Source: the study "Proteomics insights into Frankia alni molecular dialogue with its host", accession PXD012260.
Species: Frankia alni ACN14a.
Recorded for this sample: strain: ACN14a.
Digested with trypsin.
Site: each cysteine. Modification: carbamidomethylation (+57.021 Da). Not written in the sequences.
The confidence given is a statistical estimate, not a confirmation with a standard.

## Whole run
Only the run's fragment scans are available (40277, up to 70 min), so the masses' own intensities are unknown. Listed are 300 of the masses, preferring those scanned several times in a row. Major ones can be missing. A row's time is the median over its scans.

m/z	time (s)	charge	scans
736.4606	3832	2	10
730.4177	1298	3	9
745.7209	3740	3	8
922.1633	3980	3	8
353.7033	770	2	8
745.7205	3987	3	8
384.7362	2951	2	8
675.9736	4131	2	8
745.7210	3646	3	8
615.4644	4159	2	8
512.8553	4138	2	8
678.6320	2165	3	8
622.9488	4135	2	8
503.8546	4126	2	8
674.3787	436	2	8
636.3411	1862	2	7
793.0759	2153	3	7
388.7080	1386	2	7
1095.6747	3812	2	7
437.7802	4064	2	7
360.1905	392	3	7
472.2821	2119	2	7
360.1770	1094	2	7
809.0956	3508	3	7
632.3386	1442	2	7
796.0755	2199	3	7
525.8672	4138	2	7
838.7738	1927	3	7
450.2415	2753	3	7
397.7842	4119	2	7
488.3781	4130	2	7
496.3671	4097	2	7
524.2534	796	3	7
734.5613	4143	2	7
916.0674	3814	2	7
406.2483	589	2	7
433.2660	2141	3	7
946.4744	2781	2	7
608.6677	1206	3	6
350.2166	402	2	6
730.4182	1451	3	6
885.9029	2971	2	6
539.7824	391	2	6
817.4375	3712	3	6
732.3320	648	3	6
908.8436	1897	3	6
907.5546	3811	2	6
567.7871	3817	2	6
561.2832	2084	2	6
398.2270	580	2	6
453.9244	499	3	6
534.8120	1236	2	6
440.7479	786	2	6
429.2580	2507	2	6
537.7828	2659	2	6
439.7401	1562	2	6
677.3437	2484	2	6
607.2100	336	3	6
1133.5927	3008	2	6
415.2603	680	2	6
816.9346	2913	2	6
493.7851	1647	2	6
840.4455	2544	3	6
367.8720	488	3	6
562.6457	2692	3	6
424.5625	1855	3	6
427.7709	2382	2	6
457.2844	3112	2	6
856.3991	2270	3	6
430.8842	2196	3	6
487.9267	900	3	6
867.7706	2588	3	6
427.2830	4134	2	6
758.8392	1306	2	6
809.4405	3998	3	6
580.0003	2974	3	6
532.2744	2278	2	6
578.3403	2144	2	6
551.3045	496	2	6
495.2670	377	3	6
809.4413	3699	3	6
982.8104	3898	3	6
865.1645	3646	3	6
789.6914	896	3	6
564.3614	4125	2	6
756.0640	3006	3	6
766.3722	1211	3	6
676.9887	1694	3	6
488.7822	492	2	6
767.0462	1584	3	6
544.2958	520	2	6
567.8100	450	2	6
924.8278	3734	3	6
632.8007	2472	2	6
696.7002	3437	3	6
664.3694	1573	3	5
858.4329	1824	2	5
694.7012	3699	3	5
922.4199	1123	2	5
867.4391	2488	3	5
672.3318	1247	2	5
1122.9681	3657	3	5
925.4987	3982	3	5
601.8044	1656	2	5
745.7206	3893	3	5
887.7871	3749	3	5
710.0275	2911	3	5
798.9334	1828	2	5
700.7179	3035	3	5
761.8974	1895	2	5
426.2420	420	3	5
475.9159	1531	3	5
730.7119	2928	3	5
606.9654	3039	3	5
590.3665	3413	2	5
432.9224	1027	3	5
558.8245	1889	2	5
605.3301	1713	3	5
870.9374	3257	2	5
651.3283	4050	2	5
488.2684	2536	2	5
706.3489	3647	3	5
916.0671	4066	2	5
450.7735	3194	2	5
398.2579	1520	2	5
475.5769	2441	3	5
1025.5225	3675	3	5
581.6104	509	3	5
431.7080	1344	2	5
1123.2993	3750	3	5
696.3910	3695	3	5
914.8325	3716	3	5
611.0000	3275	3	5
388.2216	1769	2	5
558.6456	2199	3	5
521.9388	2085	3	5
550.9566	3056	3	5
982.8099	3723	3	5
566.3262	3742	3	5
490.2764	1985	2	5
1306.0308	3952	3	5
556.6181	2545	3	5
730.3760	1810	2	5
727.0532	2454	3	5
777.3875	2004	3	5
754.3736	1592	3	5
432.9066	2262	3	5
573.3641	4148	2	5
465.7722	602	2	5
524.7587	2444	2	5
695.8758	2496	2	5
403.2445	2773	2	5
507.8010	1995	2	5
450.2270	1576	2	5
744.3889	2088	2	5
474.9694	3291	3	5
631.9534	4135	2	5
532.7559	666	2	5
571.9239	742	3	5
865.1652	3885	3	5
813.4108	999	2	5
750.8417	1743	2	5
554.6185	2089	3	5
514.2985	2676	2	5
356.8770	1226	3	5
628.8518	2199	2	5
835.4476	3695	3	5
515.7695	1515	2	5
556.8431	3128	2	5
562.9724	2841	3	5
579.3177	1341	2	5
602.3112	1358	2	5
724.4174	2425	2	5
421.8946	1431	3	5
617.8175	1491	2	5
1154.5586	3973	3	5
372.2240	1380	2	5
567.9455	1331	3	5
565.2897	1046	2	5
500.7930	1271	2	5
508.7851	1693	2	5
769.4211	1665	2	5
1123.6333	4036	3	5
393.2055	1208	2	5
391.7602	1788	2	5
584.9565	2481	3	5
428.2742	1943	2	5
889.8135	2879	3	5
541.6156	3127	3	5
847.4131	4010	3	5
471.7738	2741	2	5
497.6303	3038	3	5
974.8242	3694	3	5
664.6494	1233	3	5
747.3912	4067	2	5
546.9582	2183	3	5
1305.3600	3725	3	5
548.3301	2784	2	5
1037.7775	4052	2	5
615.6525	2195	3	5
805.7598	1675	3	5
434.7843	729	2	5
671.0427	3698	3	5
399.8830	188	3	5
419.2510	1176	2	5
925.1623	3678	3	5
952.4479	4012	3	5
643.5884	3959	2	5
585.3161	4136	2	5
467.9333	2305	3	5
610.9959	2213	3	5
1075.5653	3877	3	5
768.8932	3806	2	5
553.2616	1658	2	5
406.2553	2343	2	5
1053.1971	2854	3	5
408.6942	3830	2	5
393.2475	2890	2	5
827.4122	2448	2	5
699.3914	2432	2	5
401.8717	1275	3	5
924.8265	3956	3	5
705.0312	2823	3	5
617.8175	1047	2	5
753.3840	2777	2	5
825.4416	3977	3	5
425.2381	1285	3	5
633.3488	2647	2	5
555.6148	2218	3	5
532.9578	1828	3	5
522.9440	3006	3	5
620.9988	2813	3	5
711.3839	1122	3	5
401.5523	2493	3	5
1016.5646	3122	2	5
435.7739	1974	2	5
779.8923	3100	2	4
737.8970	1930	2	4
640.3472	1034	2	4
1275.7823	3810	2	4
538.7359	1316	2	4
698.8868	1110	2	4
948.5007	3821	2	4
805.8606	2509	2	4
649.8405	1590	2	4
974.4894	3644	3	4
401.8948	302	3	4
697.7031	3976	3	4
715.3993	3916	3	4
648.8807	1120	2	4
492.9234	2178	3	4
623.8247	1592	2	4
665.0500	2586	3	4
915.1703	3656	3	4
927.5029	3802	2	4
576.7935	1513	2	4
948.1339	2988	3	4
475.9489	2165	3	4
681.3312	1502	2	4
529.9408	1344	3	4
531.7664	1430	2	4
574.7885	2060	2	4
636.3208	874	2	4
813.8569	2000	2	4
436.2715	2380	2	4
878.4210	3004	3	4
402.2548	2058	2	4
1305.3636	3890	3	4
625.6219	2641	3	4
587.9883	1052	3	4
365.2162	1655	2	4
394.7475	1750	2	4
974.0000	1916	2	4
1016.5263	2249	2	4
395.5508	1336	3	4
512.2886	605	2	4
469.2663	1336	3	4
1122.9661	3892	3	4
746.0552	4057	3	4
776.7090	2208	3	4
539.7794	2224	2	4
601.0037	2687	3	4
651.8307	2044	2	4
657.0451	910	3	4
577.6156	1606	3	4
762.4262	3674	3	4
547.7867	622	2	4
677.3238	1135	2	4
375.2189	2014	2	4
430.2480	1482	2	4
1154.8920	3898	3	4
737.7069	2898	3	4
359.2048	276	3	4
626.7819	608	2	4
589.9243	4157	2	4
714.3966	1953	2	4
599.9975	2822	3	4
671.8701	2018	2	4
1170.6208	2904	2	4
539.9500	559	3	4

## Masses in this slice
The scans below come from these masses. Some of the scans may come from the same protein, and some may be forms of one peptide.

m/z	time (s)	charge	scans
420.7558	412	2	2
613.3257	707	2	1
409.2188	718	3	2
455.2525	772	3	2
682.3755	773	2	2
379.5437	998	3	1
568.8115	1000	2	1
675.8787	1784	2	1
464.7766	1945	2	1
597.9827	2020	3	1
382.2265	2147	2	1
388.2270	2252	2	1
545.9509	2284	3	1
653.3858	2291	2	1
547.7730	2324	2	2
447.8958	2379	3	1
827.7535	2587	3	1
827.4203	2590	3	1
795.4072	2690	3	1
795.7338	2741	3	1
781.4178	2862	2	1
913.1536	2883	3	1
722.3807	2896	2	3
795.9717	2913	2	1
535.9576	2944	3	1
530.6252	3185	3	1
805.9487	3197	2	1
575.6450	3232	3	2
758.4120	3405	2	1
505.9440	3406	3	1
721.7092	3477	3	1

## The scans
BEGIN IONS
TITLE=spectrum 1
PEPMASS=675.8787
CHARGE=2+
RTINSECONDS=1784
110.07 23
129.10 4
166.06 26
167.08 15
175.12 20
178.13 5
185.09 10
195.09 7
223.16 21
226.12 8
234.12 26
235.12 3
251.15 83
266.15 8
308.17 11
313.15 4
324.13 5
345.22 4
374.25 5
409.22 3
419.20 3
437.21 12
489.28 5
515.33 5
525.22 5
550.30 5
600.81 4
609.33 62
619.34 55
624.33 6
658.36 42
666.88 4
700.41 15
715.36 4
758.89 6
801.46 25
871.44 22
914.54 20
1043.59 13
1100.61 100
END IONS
Putative peptide: LHGELTGQGLAVR (confidence 99%)
Ion assignments: y1 at 175.12; y3 at 345.22; y5 at 515.33; y7 at 700.41; y8 at 801.46; y9 at 914.54; y10 at 1043.59; y11 at 1100.61; y12++ at 619.34; b2 at 251.15; b3 at 308.17; b4 at 437.21; b5 at 550.30; b4-H2O at 419.20; a2 at 223.16; a4 at 409.22; parent-H2O++ at 666.88; int(HG) at 195.09; int(HGE) at 324.13; imm H at 110.07

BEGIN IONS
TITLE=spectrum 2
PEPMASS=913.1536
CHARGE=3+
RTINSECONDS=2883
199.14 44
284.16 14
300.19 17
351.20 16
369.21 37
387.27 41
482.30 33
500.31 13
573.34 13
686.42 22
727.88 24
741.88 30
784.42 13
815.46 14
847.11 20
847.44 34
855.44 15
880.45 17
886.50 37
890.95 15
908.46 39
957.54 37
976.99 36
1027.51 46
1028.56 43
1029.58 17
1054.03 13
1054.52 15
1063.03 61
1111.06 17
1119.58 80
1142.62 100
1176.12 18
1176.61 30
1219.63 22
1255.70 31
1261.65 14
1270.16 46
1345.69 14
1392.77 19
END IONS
Putative peptide: VVTSIIATHGHNDHINAAAELADLVR (confidence 99%)
Ion assignments: y3 at 387.27; y5 at 573.34; y6 at 686.42; y7 at 815.46; y8 at 886.50; y9 at 957.54; y11 at 1142.62; y12 at 1255.70; y13 at 1392.77; y17++ at 908.46; y18++ at 976.99; y19++ at 1027.51; y20++ at 1063.03; y21++ at 1119.58; y22++ at 1176.12; y23++ at 1219.63; y24++ at 1270.16; y24+++ at 847.11; b2 at 199.14; b3 at 300.19; b5 at 500.31; b13 at 1345.69; b14++ at 741.88; b16++ at 855.44; b17++ at 890.95; y20-H2O++ at 1054.03; y20-NH3++ at 1054.52; y21-NH3++ at 1111.06; y24-NH3++ at 1261.65; b4-H2O at 369.21; b5-H2O at 482.30; y24+++ isotope at 847.44; y22++ isotope at 1176.61

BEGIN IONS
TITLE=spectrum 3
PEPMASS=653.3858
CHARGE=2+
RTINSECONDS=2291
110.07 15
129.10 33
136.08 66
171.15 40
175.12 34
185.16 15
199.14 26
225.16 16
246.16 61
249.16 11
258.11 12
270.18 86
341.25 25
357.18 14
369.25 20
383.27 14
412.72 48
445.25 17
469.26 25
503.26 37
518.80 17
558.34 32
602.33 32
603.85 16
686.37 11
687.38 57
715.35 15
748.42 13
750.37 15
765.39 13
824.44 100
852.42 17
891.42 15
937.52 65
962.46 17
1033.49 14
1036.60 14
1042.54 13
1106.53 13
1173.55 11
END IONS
Putative peptide: VGLVLHELAAQR (confidence 99%)
Ion assignments: y1 at 175.12; y4 at 445.25; y5 at 558.34; y6 at 687.38; y7 at 824.44; y7++ at 412.72; y8 at 937.52; y8++ at 469.26; y9 at 1036.60; y9++ at 518.80; y11++ at 603.85; b3 at 270.18; b4 at 369.25; a2 at 129.10; a4 at 341.25; int(GLVL) at 383.27; imm H at 110.07

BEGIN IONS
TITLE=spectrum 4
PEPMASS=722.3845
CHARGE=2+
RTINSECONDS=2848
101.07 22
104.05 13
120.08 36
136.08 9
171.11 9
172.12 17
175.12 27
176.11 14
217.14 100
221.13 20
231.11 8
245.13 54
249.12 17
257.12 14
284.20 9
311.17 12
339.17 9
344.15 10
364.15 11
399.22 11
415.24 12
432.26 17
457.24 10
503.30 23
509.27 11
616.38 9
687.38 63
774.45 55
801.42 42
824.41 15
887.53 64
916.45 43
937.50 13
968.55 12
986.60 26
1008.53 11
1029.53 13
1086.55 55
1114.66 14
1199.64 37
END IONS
Putative peptide: MILGLDNPSAGTVR (confidence 99%)
Ion assignments: y1 at 175.12; y4 at 432.26; y5 at 503.30; y7 at 687.38; y8 at 801.42; y9 at 916.45; y10 at 1029.53; y11 at 1086.55; y12 at 1199.64; b2 at 245.13; b4 at 415.24; a2 at 217.14; int(LG) at 171.11; int(ILG) at 284.20; int(LGLD) at 399.22; imm M at 104.05
Likely co-fragmented peptide: FTDAALTDVSFQK (2+, m/z 721.86): b2 at 249.12; b3 at 364.15; y4 at 509.27; y7 at 824.41; y8 at 937.50; y9 at 1008.53

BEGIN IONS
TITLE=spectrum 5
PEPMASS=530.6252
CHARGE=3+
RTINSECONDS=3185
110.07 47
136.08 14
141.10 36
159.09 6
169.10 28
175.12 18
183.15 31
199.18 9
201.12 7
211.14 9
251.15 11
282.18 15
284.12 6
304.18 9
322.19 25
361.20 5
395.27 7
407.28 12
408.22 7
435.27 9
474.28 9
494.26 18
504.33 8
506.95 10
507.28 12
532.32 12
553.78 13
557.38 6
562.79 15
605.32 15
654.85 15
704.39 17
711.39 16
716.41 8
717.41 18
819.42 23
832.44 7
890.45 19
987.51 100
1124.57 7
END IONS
Putative peptide: APIALHPADVMLWR (confidence 99%)
Ion assignments: y1 at 175.12; y2 at 361.20; y3 at 474.28; y4 at 605.32; y5 at 704.39; y6 at 819.42; y7 at 890.45; y8 at 987.51; y8++ at 494.26; y9 at 1124.57; y9++ at 562.79; y11++ at 654.85; y12++ at 711.39; y13+++ at 506.95; b2 at 169.10; b3 at 282.18; y9-H2O++ at 553.78; a2 at 141.10; int(PI-CO) at 183.15; int(PI) at 211.14; int(LH) at 251.15; int(PAD) at 284.12; int(ALH) at 322.19; int(PIAL) at 395.27; int(IALH) at 435.27; int(PIALH) at 532.32; imm H at 110.07; imm W at 159.09; y13+++ isotope at 507.28

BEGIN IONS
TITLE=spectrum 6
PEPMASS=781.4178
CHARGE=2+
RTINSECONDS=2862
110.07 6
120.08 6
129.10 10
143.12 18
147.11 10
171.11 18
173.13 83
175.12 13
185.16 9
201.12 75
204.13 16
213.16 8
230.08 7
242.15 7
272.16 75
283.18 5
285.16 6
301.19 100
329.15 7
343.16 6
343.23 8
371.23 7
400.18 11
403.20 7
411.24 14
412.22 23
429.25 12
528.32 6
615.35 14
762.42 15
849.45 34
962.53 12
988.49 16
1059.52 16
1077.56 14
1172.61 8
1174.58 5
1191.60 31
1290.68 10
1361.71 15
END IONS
Putative peptide: TVAVNDLSFSVQPGK (confidence 99%)
Ion assignments: y1 at 147.11; y2 at 204.13; y3 at 301.19; y4 at 429.25; y5 at 528.32; y6 at 615.35; y7 at 762.42; y8 at 849.45; y9 at 962.53; y10 at 1077.56; y11 at 1191.60; y12 at 1290.68; y13 at 1361.71; b2 at 201.12; b3 at 272.16; b4 at 371.23; y1-H2O at 129.10; y3-H2O at 283.18; y4-H2O at 411.24; y4-NH3 at 412.22; y11-NH3 at 1174.58; a2 at 173.13; a4 at 343.23; int(VA-CO) at 143.12; int(VA) at 171.11; int(ND) at 230.08; int(AVN) at 285.16; int(VND) at 329.15; int(NDL) at 343.16; int(AVND) at 400.18; imm F at 120.08

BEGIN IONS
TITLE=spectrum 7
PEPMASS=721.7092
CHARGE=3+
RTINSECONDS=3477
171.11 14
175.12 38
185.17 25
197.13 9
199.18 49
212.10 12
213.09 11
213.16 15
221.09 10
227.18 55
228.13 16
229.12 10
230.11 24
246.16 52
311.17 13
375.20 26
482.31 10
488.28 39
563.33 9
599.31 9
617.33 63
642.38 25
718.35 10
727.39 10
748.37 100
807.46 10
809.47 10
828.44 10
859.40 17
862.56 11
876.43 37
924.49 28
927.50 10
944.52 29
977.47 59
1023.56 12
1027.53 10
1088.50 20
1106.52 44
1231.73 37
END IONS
Putative peptide: LLVQTFANGLETQMELEAR (confidence 99%)
Ion assignments: y1 at 175.12; y2 at 246.16; y3 at 375.20; y4 at 488.28; y5 at 617.33; y6 at 748.37; y7 at 876.43; y8 at 977.47; y9 at 1106.52; b2 at 227.18; b9 at 944.52; y5-H2O at 599.31; y7-NH3 at 859.40; y9-H2O at 1088.50; b9-NH3 at 927.50; a2 at 199.18; int(GL) at 171.11; int(LV-CO) at 185.17; int(QT-H2O) at 212.10; int(LV) at 213.16; int(VQ) at 228.13; int(QT) at 230.11

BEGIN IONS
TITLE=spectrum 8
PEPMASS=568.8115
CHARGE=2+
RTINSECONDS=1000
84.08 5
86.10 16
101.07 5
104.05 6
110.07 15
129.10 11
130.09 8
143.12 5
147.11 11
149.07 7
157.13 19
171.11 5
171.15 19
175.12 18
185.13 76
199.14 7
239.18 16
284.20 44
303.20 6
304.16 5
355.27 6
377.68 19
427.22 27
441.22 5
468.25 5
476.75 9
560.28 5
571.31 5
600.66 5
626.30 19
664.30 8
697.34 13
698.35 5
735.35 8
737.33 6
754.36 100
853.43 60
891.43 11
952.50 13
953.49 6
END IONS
Putative peptide: LAVVGAGQHER (confidence 99%)
Ion assignments: y1 at 175.12; y2 at 304.16; y3 at 441.22; y5 at 626.30; y6 at 697.34; y7 at 754.36; y7++ at 377.68; y8 at 853.43; y8++ at 427.22; y9 at 952.50; y9++ at 476.75; b2 at 185.13; b3 at 284.20; y7-NH3 at 737.33; a2 at 157.13; int(AV-CO) at 143.12; int(AV) at 171.11; int(VV-CO) at 171.15; int(VV) at 199.14; imm L/I at 86.10; imm Q at 101.07; imm H at 110.07

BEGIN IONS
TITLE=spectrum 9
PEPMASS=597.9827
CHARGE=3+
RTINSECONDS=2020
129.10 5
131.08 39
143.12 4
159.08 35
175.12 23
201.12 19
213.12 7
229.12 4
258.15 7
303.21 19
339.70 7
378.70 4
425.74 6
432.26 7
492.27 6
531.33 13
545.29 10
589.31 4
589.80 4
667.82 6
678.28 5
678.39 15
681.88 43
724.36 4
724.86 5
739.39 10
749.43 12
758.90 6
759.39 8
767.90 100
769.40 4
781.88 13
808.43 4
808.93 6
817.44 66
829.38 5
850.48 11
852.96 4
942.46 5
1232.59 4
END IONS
Putative peptide: SAVGDGREGITAFVEKR (confidence 99%)
Ion assignments: y1 at 175.12; y2 at 303.21; y3 at 432.26; y4 at 531.33; y5 at 678.39; y5++ at 339.70; y6 at 749.43; y7 at 850.48; y7++ at 425.74; y12++ at 681.88; y13++ at 739.39; y14++ at 767.90; y15++ at 817.44; y15+++ at 545.29; y16++ at 852.96; b2 at 159.08; b3 at 258.15; b9 at 829.38; b10 at 942.46; y14-H2O++ at 758.90; y14-NH3++ at 759.39; y15-H2O++ at 808.43; y15-NH3++ at 808.93; a2 at 131.08; int(VE-CO) at 201.12; int(VE) at 229.12

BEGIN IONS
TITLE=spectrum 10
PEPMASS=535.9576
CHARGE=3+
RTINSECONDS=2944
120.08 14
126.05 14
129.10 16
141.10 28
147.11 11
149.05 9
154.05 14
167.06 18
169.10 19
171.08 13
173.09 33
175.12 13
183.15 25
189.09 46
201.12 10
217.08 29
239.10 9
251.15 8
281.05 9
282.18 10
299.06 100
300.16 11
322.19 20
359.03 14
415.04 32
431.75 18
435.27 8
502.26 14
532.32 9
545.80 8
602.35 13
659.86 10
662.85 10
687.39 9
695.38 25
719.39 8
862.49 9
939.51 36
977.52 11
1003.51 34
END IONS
Compared with scan 5, the neutral mass is about 16.00 Da heavier. Recurring here: that scan's b2, b3 and y1. Shifted by that mass, divided by the ion's charge: that scan's y8 to 1003.51, y8++ to 502.26, y11++ to 662.85, y12++ to 719.39.
Putative peptide: APIALHPADVM(+15.99)LWR (confidence 90%)
Ion assignments: y1 at 175.12; y8 at 1003.51; y8++ at 502.26; y11++ at 662.85; y12++ at 719.39; b2 at 169.10; b3 at 282.18; y8-CH4SO at 939.51; y12-CH4SO++ at 687.39; a2 at 141.10

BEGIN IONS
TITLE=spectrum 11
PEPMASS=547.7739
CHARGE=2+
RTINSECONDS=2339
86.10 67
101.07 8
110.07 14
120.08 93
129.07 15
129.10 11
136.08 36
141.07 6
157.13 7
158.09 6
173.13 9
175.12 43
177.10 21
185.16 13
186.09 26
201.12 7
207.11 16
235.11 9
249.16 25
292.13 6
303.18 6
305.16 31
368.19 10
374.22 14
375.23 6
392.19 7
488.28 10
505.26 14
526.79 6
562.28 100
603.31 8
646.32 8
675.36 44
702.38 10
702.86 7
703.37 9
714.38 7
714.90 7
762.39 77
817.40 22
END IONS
Putative peptide: AGGFSLGMAQR (confidence 99%)
Ion assignments: y1 at 175.12; y2 at 303.18; y3 at 374.22; y4 at 505.26; y5 at 562.28; y6 at 675.36; y7 at 762.39; b2 at 129.07; b3 at 186.09; a2 at 101.07; a3 at 158.09; int(SL-CO) at 173.13; int(SL) at 201.12; int(FS-CO) at 207.11; int(FS) at 235.11; int(GFS) at 292.13; imm L/I at 86.10; imm F at 120.08

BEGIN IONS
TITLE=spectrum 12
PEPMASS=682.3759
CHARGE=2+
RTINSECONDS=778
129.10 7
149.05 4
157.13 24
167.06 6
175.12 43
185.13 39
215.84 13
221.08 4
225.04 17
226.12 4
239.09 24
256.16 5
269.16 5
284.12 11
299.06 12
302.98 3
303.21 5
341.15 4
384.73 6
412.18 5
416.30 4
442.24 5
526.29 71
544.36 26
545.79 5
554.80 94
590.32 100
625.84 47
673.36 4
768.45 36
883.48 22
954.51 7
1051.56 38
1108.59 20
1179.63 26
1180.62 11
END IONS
Putative peptide: IAAGPADSHGAIKR (confidence 99%)
Ion assignments: y1 at 175.12; y2 at 303.21; y3 at 416.30; y5 at 544.36; y7 at 768.45; y7++ at 384.73; y8 at 883.48; y8++ at 442.24; y9 at 954.51; y10 at 1051.56; y10++ at 526.29; y11 at 1108.59; y11++ at 554.80; y12 at 1179.63; y12++ at 590.32; y13++ at 625.84; b2 at 185.13; b3 at 256.16; y11-H2O++ at 545.79; a2 at 157.13; parent-H2O++ at 673.36; int(AGP) at 226.12; int(PAD) at 284.12; int(GPAD) at 341.15

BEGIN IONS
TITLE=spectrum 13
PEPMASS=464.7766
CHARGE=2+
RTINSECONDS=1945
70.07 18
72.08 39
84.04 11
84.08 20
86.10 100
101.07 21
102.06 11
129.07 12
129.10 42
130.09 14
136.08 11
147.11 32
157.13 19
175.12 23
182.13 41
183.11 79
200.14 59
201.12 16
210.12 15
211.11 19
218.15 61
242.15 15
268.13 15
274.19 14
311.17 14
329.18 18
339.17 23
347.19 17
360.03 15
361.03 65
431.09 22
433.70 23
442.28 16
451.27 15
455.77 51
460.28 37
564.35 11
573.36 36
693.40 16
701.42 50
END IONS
Putative peptide: QVGALLEAK (confidence 99%)
Ion assignments: y1 at 147.11; y2 at 218.15; y3 at 347.19; y4 at 460.28; y5 at 573.36; y7 at 701.42; y1-H2O at 129.10; y1-NH3 at 130.09; y2-NH3 at 201.12; y3-H2O at 329.18; b2-H2O at 210.12; b2-NH3 at 211.11; b3-NH3 at 268.13; b4-NH3 at 339.17; b5-H2O at 451.27; b6-H2O at 564.35; b7-H2O at 693.40; a1 at 101.07; a2 at 200.14; parent-H2O++ at 455.77; int(GA) at 129.07; int(GAL) at 242.15; imm V at 72.08; imm E-H2O at 84.04; imm K-NH3 at 84.08; imm L/I at 86.10; imm E at 102.06

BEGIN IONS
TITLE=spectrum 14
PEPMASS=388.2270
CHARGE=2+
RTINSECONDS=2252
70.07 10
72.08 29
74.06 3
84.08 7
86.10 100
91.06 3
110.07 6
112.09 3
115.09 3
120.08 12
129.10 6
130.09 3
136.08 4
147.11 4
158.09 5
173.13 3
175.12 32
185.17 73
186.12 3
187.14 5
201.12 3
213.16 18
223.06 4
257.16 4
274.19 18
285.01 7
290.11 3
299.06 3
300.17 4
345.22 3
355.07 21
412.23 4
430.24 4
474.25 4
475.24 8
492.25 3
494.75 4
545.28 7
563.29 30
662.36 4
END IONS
Putative peptide: LVYPGAR (confidence 85%); other (confidence 15%)
Ion assignments: y1 at 175.12; y5 at 563.29; y6 at 662.36; b2 at 213.16; y1-NH3 at 158.09; a2 at 185.17; imm P at 70.07; imm V at 72.08; imm L/I at 86.10; imm R-NH3 at 112.09; imm Y at 136.08

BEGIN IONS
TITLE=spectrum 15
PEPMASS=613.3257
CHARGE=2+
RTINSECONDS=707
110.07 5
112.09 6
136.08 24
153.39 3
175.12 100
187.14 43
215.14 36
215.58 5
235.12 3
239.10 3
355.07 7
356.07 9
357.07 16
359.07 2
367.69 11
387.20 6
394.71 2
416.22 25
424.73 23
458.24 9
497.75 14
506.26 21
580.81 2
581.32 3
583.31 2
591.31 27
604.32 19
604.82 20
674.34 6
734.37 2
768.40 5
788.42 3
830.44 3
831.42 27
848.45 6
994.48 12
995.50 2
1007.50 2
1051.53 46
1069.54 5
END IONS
Putative peptide: TIYPHRAPDR (confidence 99%)
Ion assignments: y1 at 175.12; y3 at 387.20; y4 at 458.24; y7 at 848.45; y7++ at 424.73; y8++ at 506.26; b2 at 215.14; b9 at 1051.53; y6-NH3 at 734.37; y6-NH3++ at 367.69; y7-H2O at 830.44; y7-NH3 at 831.42; y7-NH3++ at 416.22; y8-NH3 at 994.48; y8-NH3++ at 497.75; a2 at 187.14; parent-H2O++ at 604.32; parent-NH3++ at 604.82; int(PH) at 235.12; int(PHRAPD) at 674.34; imm H at 110.07; imm R-NH3 at 112.09; imm Y at 136.08

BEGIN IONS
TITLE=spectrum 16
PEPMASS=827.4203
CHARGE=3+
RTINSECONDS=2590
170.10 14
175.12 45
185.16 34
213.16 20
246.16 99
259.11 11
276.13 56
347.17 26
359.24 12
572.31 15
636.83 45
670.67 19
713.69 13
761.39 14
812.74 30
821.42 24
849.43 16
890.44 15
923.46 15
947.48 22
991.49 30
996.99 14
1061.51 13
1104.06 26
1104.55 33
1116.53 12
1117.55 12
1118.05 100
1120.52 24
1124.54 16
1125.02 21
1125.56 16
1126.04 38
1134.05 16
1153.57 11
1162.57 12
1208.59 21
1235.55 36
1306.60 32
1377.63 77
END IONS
Putative peptide: LVEEFSFAREERETLTPAEAR (confidence 90%)
Ion assignments: y1 at 175.12; y2 at 246.16; y10++ at 572.31; y11++ at 636.83; y18+++ at 713.69; b2 at 213.16; b8 at 923.46; b10 at 1208.59; b19++ at 1118.05; b20++ at 1153.57; y17-NH3++ at 996.99; y18-NH3++ at 1061.51; y19-NH3++ at 1126.04; a2 at 185.16; parent-H2O+++ at 821.42

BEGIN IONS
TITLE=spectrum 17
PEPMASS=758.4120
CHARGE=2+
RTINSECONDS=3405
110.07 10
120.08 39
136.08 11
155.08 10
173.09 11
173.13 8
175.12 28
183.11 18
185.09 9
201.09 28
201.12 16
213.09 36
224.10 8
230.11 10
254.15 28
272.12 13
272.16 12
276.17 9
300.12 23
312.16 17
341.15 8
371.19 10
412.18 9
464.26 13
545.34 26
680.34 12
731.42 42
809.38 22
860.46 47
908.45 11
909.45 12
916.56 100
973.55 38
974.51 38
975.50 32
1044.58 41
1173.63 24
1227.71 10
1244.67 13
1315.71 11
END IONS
Putative peptide: LSAAEALEWGLVTR (confidence 99%)
Ion assignments: y1 at 175.12; y2 at 276.17; y5 at 545.34; y6 at 731.42; y7 at 860.46; y8 at 973.55; y9 at 1044.58; y10 at 1173.63; y11 at 1244.67; y12 at 1315.71; b2 at 201.12; b3 at 272.16; b2-H2O at 183.11; b3-H2O at 254.15; a2 at 173.13; int(AE-CO) at 173.09; int(AE) at 201.09; int(SAA) at 230.11; int(AAE) at 272.12
Likely co-fragmented peptide: ERIEAFLDPGSFVETDAFAR (3+, m/z 757.37): y4 at 464.26; y6 at 680.34; y7 at 809.38; y8 at 908.45

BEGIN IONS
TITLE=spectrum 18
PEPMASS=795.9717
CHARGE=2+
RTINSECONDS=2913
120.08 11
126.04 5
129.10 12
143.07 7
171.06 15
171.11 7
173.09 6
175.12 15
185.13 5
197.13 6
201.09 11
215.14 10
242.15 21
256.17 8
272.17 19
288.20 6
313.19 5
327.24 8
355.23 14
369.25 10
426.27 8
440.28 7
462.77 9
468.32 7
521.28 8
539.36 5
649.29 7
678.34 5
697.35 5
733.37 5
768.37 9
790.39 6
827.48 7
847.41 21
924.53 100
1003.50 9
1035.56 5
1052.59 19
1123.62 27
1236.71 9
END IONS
Putative peptide: VAALLAQPPQALAATR (confidence 99%)
Ion assignments: y1 at 175.12; y8 at 827.48; y9 at 924.53; y9++ at 462.77; y10 at 1052.59; y11 at 1123.62; y12 at 1236.71; b2 at 171.11; b3 at 242.15; b4 at 355.23; b5 at 468.32; b6 at 539.36; y10-NH3 at 1035.56; a4 at 327.24; int(AT) at 173.09; int(AL) at 185.13; int(AAL) at 256.17; int(LAQ) at 313.19; int(AALL) at 369.25; int(LLAQ) at 426.27

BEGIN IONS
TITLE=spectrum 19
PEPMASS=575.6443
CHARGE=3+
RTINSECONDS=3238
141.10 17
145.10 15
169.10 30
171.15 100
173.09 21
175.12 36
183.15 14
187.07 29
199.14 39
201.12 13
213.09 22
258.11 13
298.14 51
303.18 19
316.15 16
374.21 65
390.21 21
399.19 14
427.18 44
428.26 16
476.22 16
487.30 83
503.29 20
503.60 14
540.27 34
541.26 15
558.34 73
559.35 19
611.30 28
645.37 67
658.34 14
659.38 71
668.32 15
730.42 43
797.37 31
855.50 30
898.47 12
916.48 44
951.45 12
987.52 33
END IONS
Putative peptide: VVPAEELAGEATALAQR (confidence 99%)
Ion assignments: y1 at 175.12; y2 at 303.18; y3 at 374.21; y4 at 487.30; y5 at 558.34; y6 at 659.38; y7 at 730.42; y9 at 916.48; y10 at 987.52; b2 at 199.14; y9-H2O at 898.47; a2 at 171.15; int(PA-CO) at 141.10; int(AT-CO) at 145.10; int(PA) at 169.10; int(AT) at 173.09; int(GE) at 187.07; int(AGE) at 258.11; int(PAE) at 298.14; int(PAEE) at 427.18; int(PAEEL) at 540.27; int(PAEELA) at 611.30

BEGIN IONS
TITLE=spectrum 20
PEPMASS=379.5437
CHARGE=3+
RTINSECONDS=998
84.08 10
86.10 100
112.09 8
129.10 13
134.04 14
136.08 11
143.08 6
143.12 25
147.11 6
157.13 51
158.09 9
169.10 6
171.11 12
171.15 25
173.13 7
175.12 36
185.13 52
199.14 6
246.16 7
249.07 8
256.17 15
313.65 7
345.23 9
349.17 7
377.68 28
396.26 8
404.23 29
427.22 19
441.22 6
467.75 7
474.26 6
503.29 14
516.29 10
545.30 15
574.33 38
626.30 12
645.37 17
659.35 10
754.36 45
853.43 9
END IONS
The same neutral mass as scan 8, at another charge and at about the same time. Recurring here: scan 8's b2, y1, y3, y5, y7, y7++, y8 and y8++.
Putative peptide: LAVVGAGQHER (confidence 99%)
Ion assignments: y1 at 175.12; y3 at 441.22; y5 at 626.30; y5++ at 313.65; y6++ at 349.17; y7 at 754.36; y7++ at 377.68; y8 at 853.43; y8++ at 427.22; b2 at 185.13; y1-NH3 at 158.09; y9-H2O++ at 467.75; a2 at 157.13; int(AV-CO) at 143.12; int(AV) at 171.11; int(VV-CO) at 171.15; int(VV) at 199.14; int(VVG) at 256.17; imm L/I at 86.10; imm R-NH3 at 112.09

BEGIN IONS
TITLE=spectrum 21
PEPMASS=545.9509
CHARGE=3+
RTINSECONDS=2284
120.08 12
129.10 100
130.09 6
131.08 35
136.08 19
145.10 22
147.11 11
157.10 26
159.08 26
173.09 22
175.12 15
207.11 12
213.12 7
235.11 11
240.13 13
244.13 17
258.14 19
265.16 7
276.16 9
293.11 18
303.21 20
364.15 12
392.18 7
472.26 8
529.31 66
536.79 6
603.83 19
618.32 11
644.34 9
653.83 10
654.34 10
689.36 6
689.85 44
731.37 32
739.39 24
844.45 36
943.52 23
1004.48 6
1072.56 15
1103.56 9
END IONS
Compared with scan 9, this peptide measures about 156.10 Da lighter. The peaks in common include scan 9's b2 and b3. Moved by the same mass, divided by the ion's charge: scan 9's y2 to 147.11 (y1 here), y3 to 276.16 (y2 here), y12++ to 603.83 (y11++ here), y14++ to 689.85 (y13++ here), y15++ to 739.39 (y14++ here).
Putative peptide: SAVGDGREGITAFVEK (confidence 90%)
Ion assignments: y1 at 147.11; y2 at 276.16; y11++ at 603.83; y13++ at 689.85; y14++ at 739.39; b2 at 159.08; b3 at 258.14; y1-H2O at 129.10; y1-NH3 at 130.09; b3-H2O at 240.13; a2 at 131.08; imm F at 120.08
Likely co-fragmented peptide: GVTAAYEVLSDPEKR (3+, m/z 545.62): b2 at 157.10; y1 at 175.12; y2 at 303.21; y4 at 529.31; y5 at 644.34; y6 at 731.37; y7 at 844.45; y8 at 943.52; y9 at 1072.56

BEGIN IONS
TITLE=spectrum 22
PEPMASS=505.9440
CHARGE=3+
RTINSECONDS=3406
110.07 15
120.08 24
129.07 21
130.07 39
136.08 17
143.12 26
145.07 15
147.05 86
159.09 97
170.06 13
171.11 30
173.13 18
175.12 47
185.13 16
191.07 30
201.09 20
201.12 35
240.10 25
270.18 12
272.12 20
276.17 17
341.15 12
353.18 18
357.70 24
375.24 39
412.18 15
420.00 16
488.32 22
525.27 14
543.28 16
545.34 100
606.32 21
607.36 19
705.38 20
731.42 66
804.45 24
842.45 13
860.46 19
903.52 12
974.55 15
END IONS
The same neutral mass as scan 17, in a different charge state and at about the same time. Shared peaks include scan 17's b2, y1, y2, y5, y6 and y7.
Putative peptide: LSAAEALEWGLVTR (confidence 99%)
Ion assignments: y1 at 175.12; y2 at 276.17; y3 at 375.24; y4 at 488.32; y5 at 545.34; y6 at 731.42; y7 at 860.46; b2 at 201.12; b6 at 543.28; y6-NH3++ at 357.70; y7-H2O at 842.45; b6-H2O at 525.27; a2 at 173.13; int(GL-CO) at 143.12; int(GL) at 171.11; int(AL) at 185.13; int(AE) at 201.09; int(GLV) at 270.18; int(AAE) at 272.12; imm W at 159.09

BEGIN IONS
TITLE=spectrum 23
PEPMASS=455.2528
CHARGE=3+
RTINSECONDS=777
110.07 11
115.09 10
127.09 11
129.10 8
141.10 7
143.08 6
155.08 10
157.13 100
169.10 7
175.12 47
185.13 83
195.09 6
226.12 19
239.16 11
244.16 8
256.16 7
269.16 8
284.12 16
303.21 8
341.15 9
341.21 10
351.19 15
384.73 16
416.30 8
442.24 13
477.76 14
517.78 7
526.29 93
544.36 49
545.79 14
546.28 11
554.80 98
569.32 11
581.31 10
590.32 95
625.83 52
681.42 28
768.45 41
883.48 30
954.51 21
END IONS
The same neutral mass as scan 12, at another charge and at about the same time. Recurring here: that scan's y7++, y8, y8++, y9, y10++, y11++, y12++ and y13++.
Putative peptide: IAAGPADSHGAIKR (confidence 99%)
Ion assignments: y1 at 175.12; y2 at 303.21; y3 at 416.30; y5 at 544.36; y6 at 681.42; y6++ at 341.21; y7 at 768.45; y7++ at 384.73; y8 at 883.48; y8++ at 442.24; y9 at 954.51; y9++ at 477.76; y10++ at 526.29; y11++ at 554.80; y12++ at 590.32; y13++ at 625.83; b2 at 185.13; b3 at 256.16; y10-NH3++ at 517.78; y11-H2O++ at 545.79; y11-NH3++ at 546.28; y12-H2O++ at 581.31; a2 at 157.13; int(AA-CO) at 115.09; int(GP-CO) at 127.09; int(PA-CO) at 141.10; int(AA) at 143.08; int(GP) at 155.08; int(PA) at 169.10; int(HG) at 195.09; int(AGP) at 226.12; int(PAD) at 284.12; imm H at 110.07

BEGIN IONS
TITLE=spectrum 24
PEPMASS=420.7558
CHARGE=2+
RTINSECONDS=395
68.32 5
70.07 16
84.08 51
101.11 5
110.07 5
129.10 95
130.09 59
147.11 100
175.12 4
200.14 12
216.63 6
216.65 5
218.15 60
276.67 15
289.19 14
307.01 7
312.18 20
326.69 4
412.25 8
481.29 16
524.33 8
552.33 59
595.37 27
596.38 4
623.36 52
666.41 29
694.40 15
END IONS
Putative peptide: RVGPAAAAK (confidence 99%)
Ion assignments: y1 at 147.11; y2 at 218.15; y3 at 289.19; b5 at 481.29; b6 at 552.33; b6++ at 276.67; b7 at 623.36; b7++ at 312.18; b8 at 694.40; y1-H2O at 129.10; y1-NH3 at 130.09; y2-H2O at 200.14; a6 at 524.33; a7 at 595.37; a8 at 666.41; parent-NH3++ at 412.25; imm P at 70.07; imm K-NH3 at 84.08; imm K at 101.11

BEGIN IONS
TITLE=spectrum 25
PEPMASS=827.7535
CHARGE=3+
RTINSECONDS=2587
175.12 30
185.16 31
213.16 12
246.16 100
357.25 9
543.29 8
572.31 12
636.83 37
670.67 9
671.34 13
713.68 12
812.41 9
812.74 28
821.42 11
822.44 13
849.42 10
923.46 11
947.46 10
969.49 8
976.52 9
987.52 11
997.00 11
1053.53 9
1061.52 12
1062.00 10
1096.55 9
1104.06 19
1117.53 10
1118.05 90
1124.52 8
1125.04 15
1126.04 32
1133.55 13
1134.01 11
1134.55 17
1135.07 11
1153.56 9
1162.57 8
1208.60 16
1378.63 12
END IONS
Putative peptide: LVEEFSFAREERETLTPAEAR via the M+1 peak (confidence 90%)
Ion assignments: y1 at 175.12; y2 at 246.16; y5 at 543.29; y9 at 987.52; y10++ at 572.31; y11++ at 636.83; y18+++ at 713.68; y19++ at 1134.55; b2 at 213.16; b8 at 923.46; b10 at 1208.60; b16++ at 969.49; b18++ at 1053.53; b19++ at 1118.05; b20++ at 1153.56; y17-NH3++ at 997.00; y18-NH3++ at 1061.52; y19-NH3++ at 1126.04; a2 at 185.16; parent-H2O+++ at 821.42

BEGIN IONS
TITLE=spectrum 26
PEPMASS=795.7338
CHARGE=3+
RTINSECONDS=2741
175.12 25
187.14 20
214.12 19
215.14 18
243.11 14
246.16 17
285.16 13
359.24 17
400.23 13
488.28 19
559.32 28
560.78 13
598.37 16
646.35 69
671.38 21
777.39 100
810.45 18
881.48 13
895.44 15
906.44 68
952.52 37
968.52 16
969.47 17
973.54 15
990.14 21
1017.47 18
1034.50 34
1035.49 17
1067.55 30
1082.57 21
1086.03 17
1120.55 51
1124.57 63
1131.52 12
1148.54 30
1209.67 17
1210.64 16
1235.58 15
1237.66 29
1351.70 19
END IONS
Putative peptide: ITLNRPDAAN(+0.98)GLNQEMSAELAR (confidence 99%)
Ion assignments: y1 at 175.12; y2 at 246.16; y3 at 359.24; y4 at 488.28; y5 at 559.32; y6 at 646.35; y7 at 777.39; y8 at 906.44; y9 at 1034.50; y10 at 1148.54; y20++ at 1086.03; b2 at 215.14; b5 at 598.37; b7 at 810.45; b8 at 881.48; b9 at 952.52; b10 at 1067.55; b11 at 1124.57; b12 at 1237.66; b13 at 1351.70; y9-NH3 at 1017.47; y10-NH3 at 1131.52; a2 at 187.14; a12 at 1209.67; int(NQ) at 243.11; int(GLN) at 285.16

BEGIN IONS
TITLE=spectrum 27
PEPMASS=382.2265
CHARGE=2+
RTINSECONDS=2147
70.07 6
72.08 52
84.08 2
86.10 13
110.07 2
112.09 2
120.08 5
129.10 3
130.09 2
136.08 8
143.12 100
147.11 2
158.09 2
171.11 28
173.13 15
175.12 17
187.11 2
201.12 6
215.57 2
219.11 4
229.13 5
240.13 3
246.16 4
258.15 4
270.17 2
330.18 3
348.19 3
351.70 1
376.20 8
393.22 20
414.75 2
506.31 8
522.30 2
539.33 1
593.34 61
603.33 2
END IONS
Putative peptide: AVSIFAR (confidence 99%)
Ion assignments: y1 at 175.12; y2 at 246.16; y3 at 393.22; y4 at 506.31; y5 at 593.34; b2 at 171.11; b3 at 258.15; y1-NH3 at 158.09; y2-NH3 at 229.13; y3-NH3 at 376.20; b3-H2O at 240.13; a2 at 143.12; int(SI-CO) at 173.13; int(VS) at 187.11; int(SI) at 201.12; int(FA) at 219.11; int(SIF) at 348.19; imm V at 72.08; imm L/I at 86.10; imm R-NH3 at 112.09; imm F at 120.08

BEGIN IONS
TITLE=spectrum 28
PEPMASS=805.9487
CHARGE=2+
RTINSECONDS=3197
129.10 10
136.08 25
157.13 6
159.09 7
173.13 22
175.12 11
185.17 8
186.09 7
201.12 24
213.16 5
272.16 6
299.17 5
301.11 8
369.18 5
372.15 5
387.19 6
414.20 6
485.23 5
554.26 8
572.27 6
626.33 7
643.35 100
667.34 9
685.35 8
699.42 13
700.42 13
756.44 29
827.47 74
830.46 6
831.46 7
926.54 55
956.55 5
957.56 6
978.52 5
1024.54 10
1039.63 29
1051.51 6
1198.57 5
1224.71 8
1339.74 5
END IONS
Putative peptide: SLADGQLVALPGGGSLR (confidence 99%)
Ion assignments: y1 at 175.12; y7 at 643.35; y8 at 756.44; y9 at 827.47; y10 at 926.54; y11 at 1039.63; y13 at 1224.71; y14 at 1339.74; b2 at 201.12; b3 at 272.16; b4 at 387.19; b6 at 572.27; b7 at 685.35; y7-NH3 at 626.33; b4-H2O at 369.18; b6-H2O at 554.26; b7-H2O at 667.34; a2 at 173.13; int(LV-CO) at 185.17; int(GQ) at 186.09; int(LV) at 213.16; int(GQL) at 299.17; int(DGQ) at 301.11; int(ADGQ) at 372.15; int(DGQL) at 414.20

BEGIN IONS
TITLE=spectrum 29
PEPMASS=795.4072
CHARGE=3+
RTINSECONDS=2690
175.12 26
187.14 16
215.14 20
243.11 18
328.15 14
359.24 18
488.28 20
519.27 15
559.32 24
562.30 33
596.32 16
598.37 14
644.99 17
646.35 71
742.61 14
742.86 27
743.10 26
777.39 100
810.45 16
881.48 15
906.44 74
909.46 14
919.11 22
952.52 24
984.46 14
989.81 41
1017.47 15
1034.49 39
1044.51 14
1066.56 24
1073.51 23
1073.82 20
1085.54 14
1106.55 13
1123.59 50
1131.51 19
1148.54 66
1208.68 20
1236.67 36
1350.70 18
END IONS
Relative to scan 26, this peptide measures about 0.98 Da lighter. The peaks in common include scan 26's y3, y4, y5, y6, y7, y8, y9 and y10. Shifted by that mass, divided by the ion's charge: that scan's b10 to 1066.56, b11 to 1123.59, b12 to 1236.67, b13 to 1350.70, y20++ to 1085.54.
Putative peptide: ITLNRPDAANGLNQEMSAELAR (confidence 99%)
Ion assignments: y1 at 175.12; y3 at 359.24; y4 at 488.28; y5 at 559.32; y6 at 646.35; y7 at 777.39; y8 at 906.44; y9 at 1034.49; y10 at 1148.54; y20++ at 1085.54; b2 at 215.14; b5 at 598.37; b7 at 810.45; b8 at 881.48; b9 at 952.52; b10 at 1066.56; b11 at 1123.59; b11++ at 562.30; b12 at 1236.67; b13 at 1350.70; y9-NH3 at 1017.47; y10-NH3 at 1131.51; b11-NH3 at 1106.55; a2 at 187.14; a12 at 1208.68; int(NQ) at 243.11

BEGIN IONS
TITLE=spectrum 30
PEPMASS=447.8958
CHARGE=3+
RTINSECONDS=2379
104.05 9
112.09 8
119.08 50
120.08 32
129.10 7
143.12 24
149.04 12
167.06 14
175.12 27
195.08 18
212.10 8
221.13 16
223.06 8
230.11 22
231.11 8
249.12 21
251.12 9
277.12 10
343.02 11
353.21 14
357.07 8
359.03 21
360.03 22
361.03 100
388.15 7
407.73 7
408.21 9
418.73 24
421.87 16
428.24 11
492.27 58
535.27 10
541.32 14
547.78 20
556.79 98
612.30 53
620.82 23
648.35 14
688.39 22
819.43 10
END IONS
Putative peptide: TQEFMFLNRR (confidence 99%)
Ion assignments: y1 at 175.12; y5++ at 353.21; y6++ at 418.73; y7++ at 492.27; y8++ at 556.79; y9++ at 620.82; b2 at 230.11; y3-NH3 at 428.24; y4-NH3 at 541.32; y5-NH3 at 688.39; y6-NH3 at 819.43; y8-H2O++ at 547.78; y9-NH3++ at 612.30; b2-H2O at 212.10; int(EF-CO) at 249.12; int(EF) at 277.12; imm M at 104.05; imm R-NH3 at 112.09; imm F at 120.08

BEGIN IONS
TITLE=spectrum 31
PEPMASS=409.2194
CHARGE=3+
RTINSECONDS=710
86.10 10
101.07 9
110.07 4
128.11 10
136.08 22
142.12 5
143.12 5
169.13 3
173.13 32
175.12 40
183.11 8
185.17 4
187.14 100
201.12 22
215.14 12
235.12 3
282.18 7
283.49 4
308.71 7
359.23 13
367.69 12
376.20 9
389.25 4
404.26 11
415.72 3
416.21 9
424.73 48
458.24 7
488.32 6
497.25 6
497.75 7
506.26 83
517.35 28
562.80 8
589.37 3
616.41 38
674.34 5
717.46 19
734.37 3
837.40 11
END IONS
The same neutral mass as scan 15, at another charge and at about the same time. Recurring here: scan 15's b2, y1, y4, y7++ and y8++.
Putative peptide: TIYPHRAPDR (confidence 99%)
Ion assignments: y1 at 175.12; y4 at 458.24; y6++ at 376.20; y7++ at 424.73; y7+++ at 283.49; y8++ at 506.26; y9++ at 562.80; b2 at 215.14; y6-NH3 at 734.37; y6-NH3++ at 367.69; y7-H2O++ at 415.72; y7-NH3++ at 416.21; y8-H2O++ at 497.25; y8-NH3++ at 497.75; a2 at 187.14; int(PH) at 235.12; int(PHRAPD) at 674.34; imm L/I at 86.10; imm H at 110.07; imm Y at 136.08
Likely co-fragmented peptide: VTVITRK (2+, m/z 408.77): b2 at 201.12; y3 at 404.26; y4 at 517.35; y5 at 616.41; y6 at 717.46

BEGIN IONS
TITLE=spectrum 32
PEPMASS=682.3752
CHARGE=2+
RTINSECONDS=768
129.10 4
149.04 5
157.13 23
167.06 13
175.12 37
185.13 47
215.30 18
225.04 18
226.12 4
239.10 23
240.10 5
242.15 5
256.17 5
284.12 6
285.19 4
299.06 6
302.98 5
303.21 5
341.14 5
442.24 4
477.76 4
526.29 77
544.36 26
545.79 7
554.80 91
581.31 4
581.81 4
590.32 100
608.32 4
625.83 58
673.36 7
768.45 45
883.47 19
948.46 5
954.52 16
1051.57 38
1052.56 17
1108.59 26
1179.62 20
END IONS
Same neutral mass as scan 23, in a different charge state and at about the same time. Shared peaks include scan 23's y8, y8++, y9, y9++, y10++, y11++, y12++ and y13++.
Putative peptide: IAAGPADSHGAIKR (confidence 99%)
Ion assignments: y1 at 175.12; y2 at 303.21; y5 at 544.36; y7 at 768.45; y8 at 883.47; y8++ at 442.24; y9 at 954.52; y9++ at 477.76; y10 at 1051.57; y10++ at 526.29; y11 at 1108.59; y11++ at 554.80; y12 at 1179.62; y12++ at 590.32; y13++ at 625.83; b2 at 185.13; b3 at 256.17; b11 at 948.46; y11-H2O++ at 545.79; y12-H2O++ at 581.31; y12-NH3++ at 581.81; a2 at 157.13; int(AGP) at 226.12; int(GAI) at 242.15; int(PAD) at 284.12; int(GPAD) at 341.14

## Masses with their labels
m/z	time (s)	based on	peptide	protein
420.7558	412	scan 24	RVGPAAAAK	Enoyl-CoA hydratase/isomerase (Q0RHI5)
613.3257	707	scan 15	TIYPHRAPDR	Hydrolase (Q0RNJ6)
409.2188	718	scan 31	TIYPHRAPDR	Hydrolase (Q0RNJ6)
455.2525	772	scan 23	IAAGPADSHGAIKR	Acyl-CoA hydratase (Q0RTM7)
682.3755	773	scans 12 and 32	IAAGPADSHGAIKR	Acyl-CoA hydratase (Q0RTM7)
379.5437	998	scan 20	LAVVGAGQHER	Methyltransferase type 11 domain-containing protein (Q0RI13)
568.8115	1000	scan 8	LAVVGAGQHER	Methyltransferase type 11 domain-containing protein (Q0RI13)
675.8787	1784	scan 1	LHGELTGQGLAVR	ABC transporter ATP-binding subunit (Q0RBE4)
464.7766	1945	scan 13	QVGALLEAK	ABC transporter ATP-binding subunit (Q0RBE4)
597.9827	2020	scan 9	SAVGDGREGITAFVEKR	Acyl-CoA hydratase (Q0RTM7)
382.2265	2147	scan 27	AVSIFAR	Acyl-CoA hydratase (Q0RTM7)
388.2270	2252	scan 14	LVYPGAR	Bacteriophytochrome (Phytochrome-like protein) (Q0REY5)
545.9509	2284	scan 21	SAVGDGREGITAFVEK	Acyl-CoA hydratase (Q0RTM7)
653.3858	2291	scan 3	VGLVLHELAAQR	ABC transporter ATP-binding subunit (Q0RBE4)
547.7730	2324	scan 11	AGGFSLGMAQR	ABC transporter ATP-binding subunit (Q0RBE4)
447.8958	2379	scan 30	TQEFMFLNRR	Acyl-CoA hydratase (Q0RTM7)
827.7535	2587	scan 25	LVEEFSFAREERETLTPAEAR via the M+1 peak	Methyltransferase type 11 domain-containing protein (Q0RI13)
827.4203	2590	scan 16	LVEEFSFAREERETLTPAEAR	Methyltransferase type 11 domain-containing protein (Q0RI13)
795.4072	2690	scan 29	ITLNRPDAANGLNQEMSAELAR	Acyl-CoA hydratase (Q0RTM7)
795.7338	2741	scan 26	ITLNRPDAAN(+0.98)GLNQEMSAELAR	Acyl-CoA hydratase (Q0RTM7)
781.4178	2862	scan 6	TVAVNDLSFSVQPGK	ABC transporter ATP-binding subunit (Q0RBE4)
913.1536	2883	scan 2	VVTSIIATHGHNDHINAAAELADLVR	Hydrolase (Q0RNJ6)
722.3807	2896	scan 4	MILGLDNPSAGTVR	ABC transporter ATP-binding subunit (Q0RBE4)
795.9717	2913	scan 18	VAALLAQPPQALAATR	Enoyl-CoA hydratase/isomerase (Q0RHI5)
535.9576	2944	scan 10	APIALHPADVM(+15.99)LWR	Hydrolase (Q0RNJ6)
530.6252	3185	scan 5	APIALHPADVMLWR	Hydrolase (Q0RNJ6)
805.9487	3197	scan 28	SLADGQLVALPGGGSLR	Hydrolase (Q0RNJ6)
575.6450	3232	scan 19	VVPAEELAGEATALAQR	Acyl-CoA hydratase (Q0RTM7)
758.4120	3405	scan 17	LSAAEALEWGLVTR	Acyl-CoA hydratase (Q0RTM7)
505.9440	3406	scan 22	LSAAEALEWGLVTR	Acyl-CoA hydratase (Q0RTM7)
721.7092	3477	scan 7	LLVQTFANGLETQMELEAR	Acyl-CoA hydratase (Q0RTM7)

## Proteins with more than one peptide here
- Scans 1, 3, 4, 6, 11 and 13: 6 peptides of ABC transporter ATP-binding subunit (FRAAL6619, Q0RBE4). These scans cover residues 14-28, 46-59, 74-82, 125-135, 233-245 and 274-285 of its 346 residues.
- Scans 2, 5, 10, 15, 28 and 31: 4 peptides of Hydrolase (FRAAL2243, Q0RNJ6). These scans cover residues 49-115 of its 205 residues.
- Scans 7, 9, 12, 17, 19, 21, 22, 23, 26, 27, 29, 30 and 32: 9 peptides of Acyl-CoA hydratase (FRAAL0396, Q0RTM7). These scans cover residues 19-40, 93-99, 162-235 and 240-256 of its 261 residues.
- Scans 8, 16, 20 and 25: 2 peptides of Methyltransferase type 11 domain-containing protein (FRAAL4217, Q0RI13). These scans cover residues 129-139 and 178-198 of its 271 residues.
- Scans 18 and 24: 2 peptides of Enoyl-CoA hydratase/isomerase (FRAAL4399, Q0RHI5). These scans cover residues 299-307 and 344-359 of its 408 residues.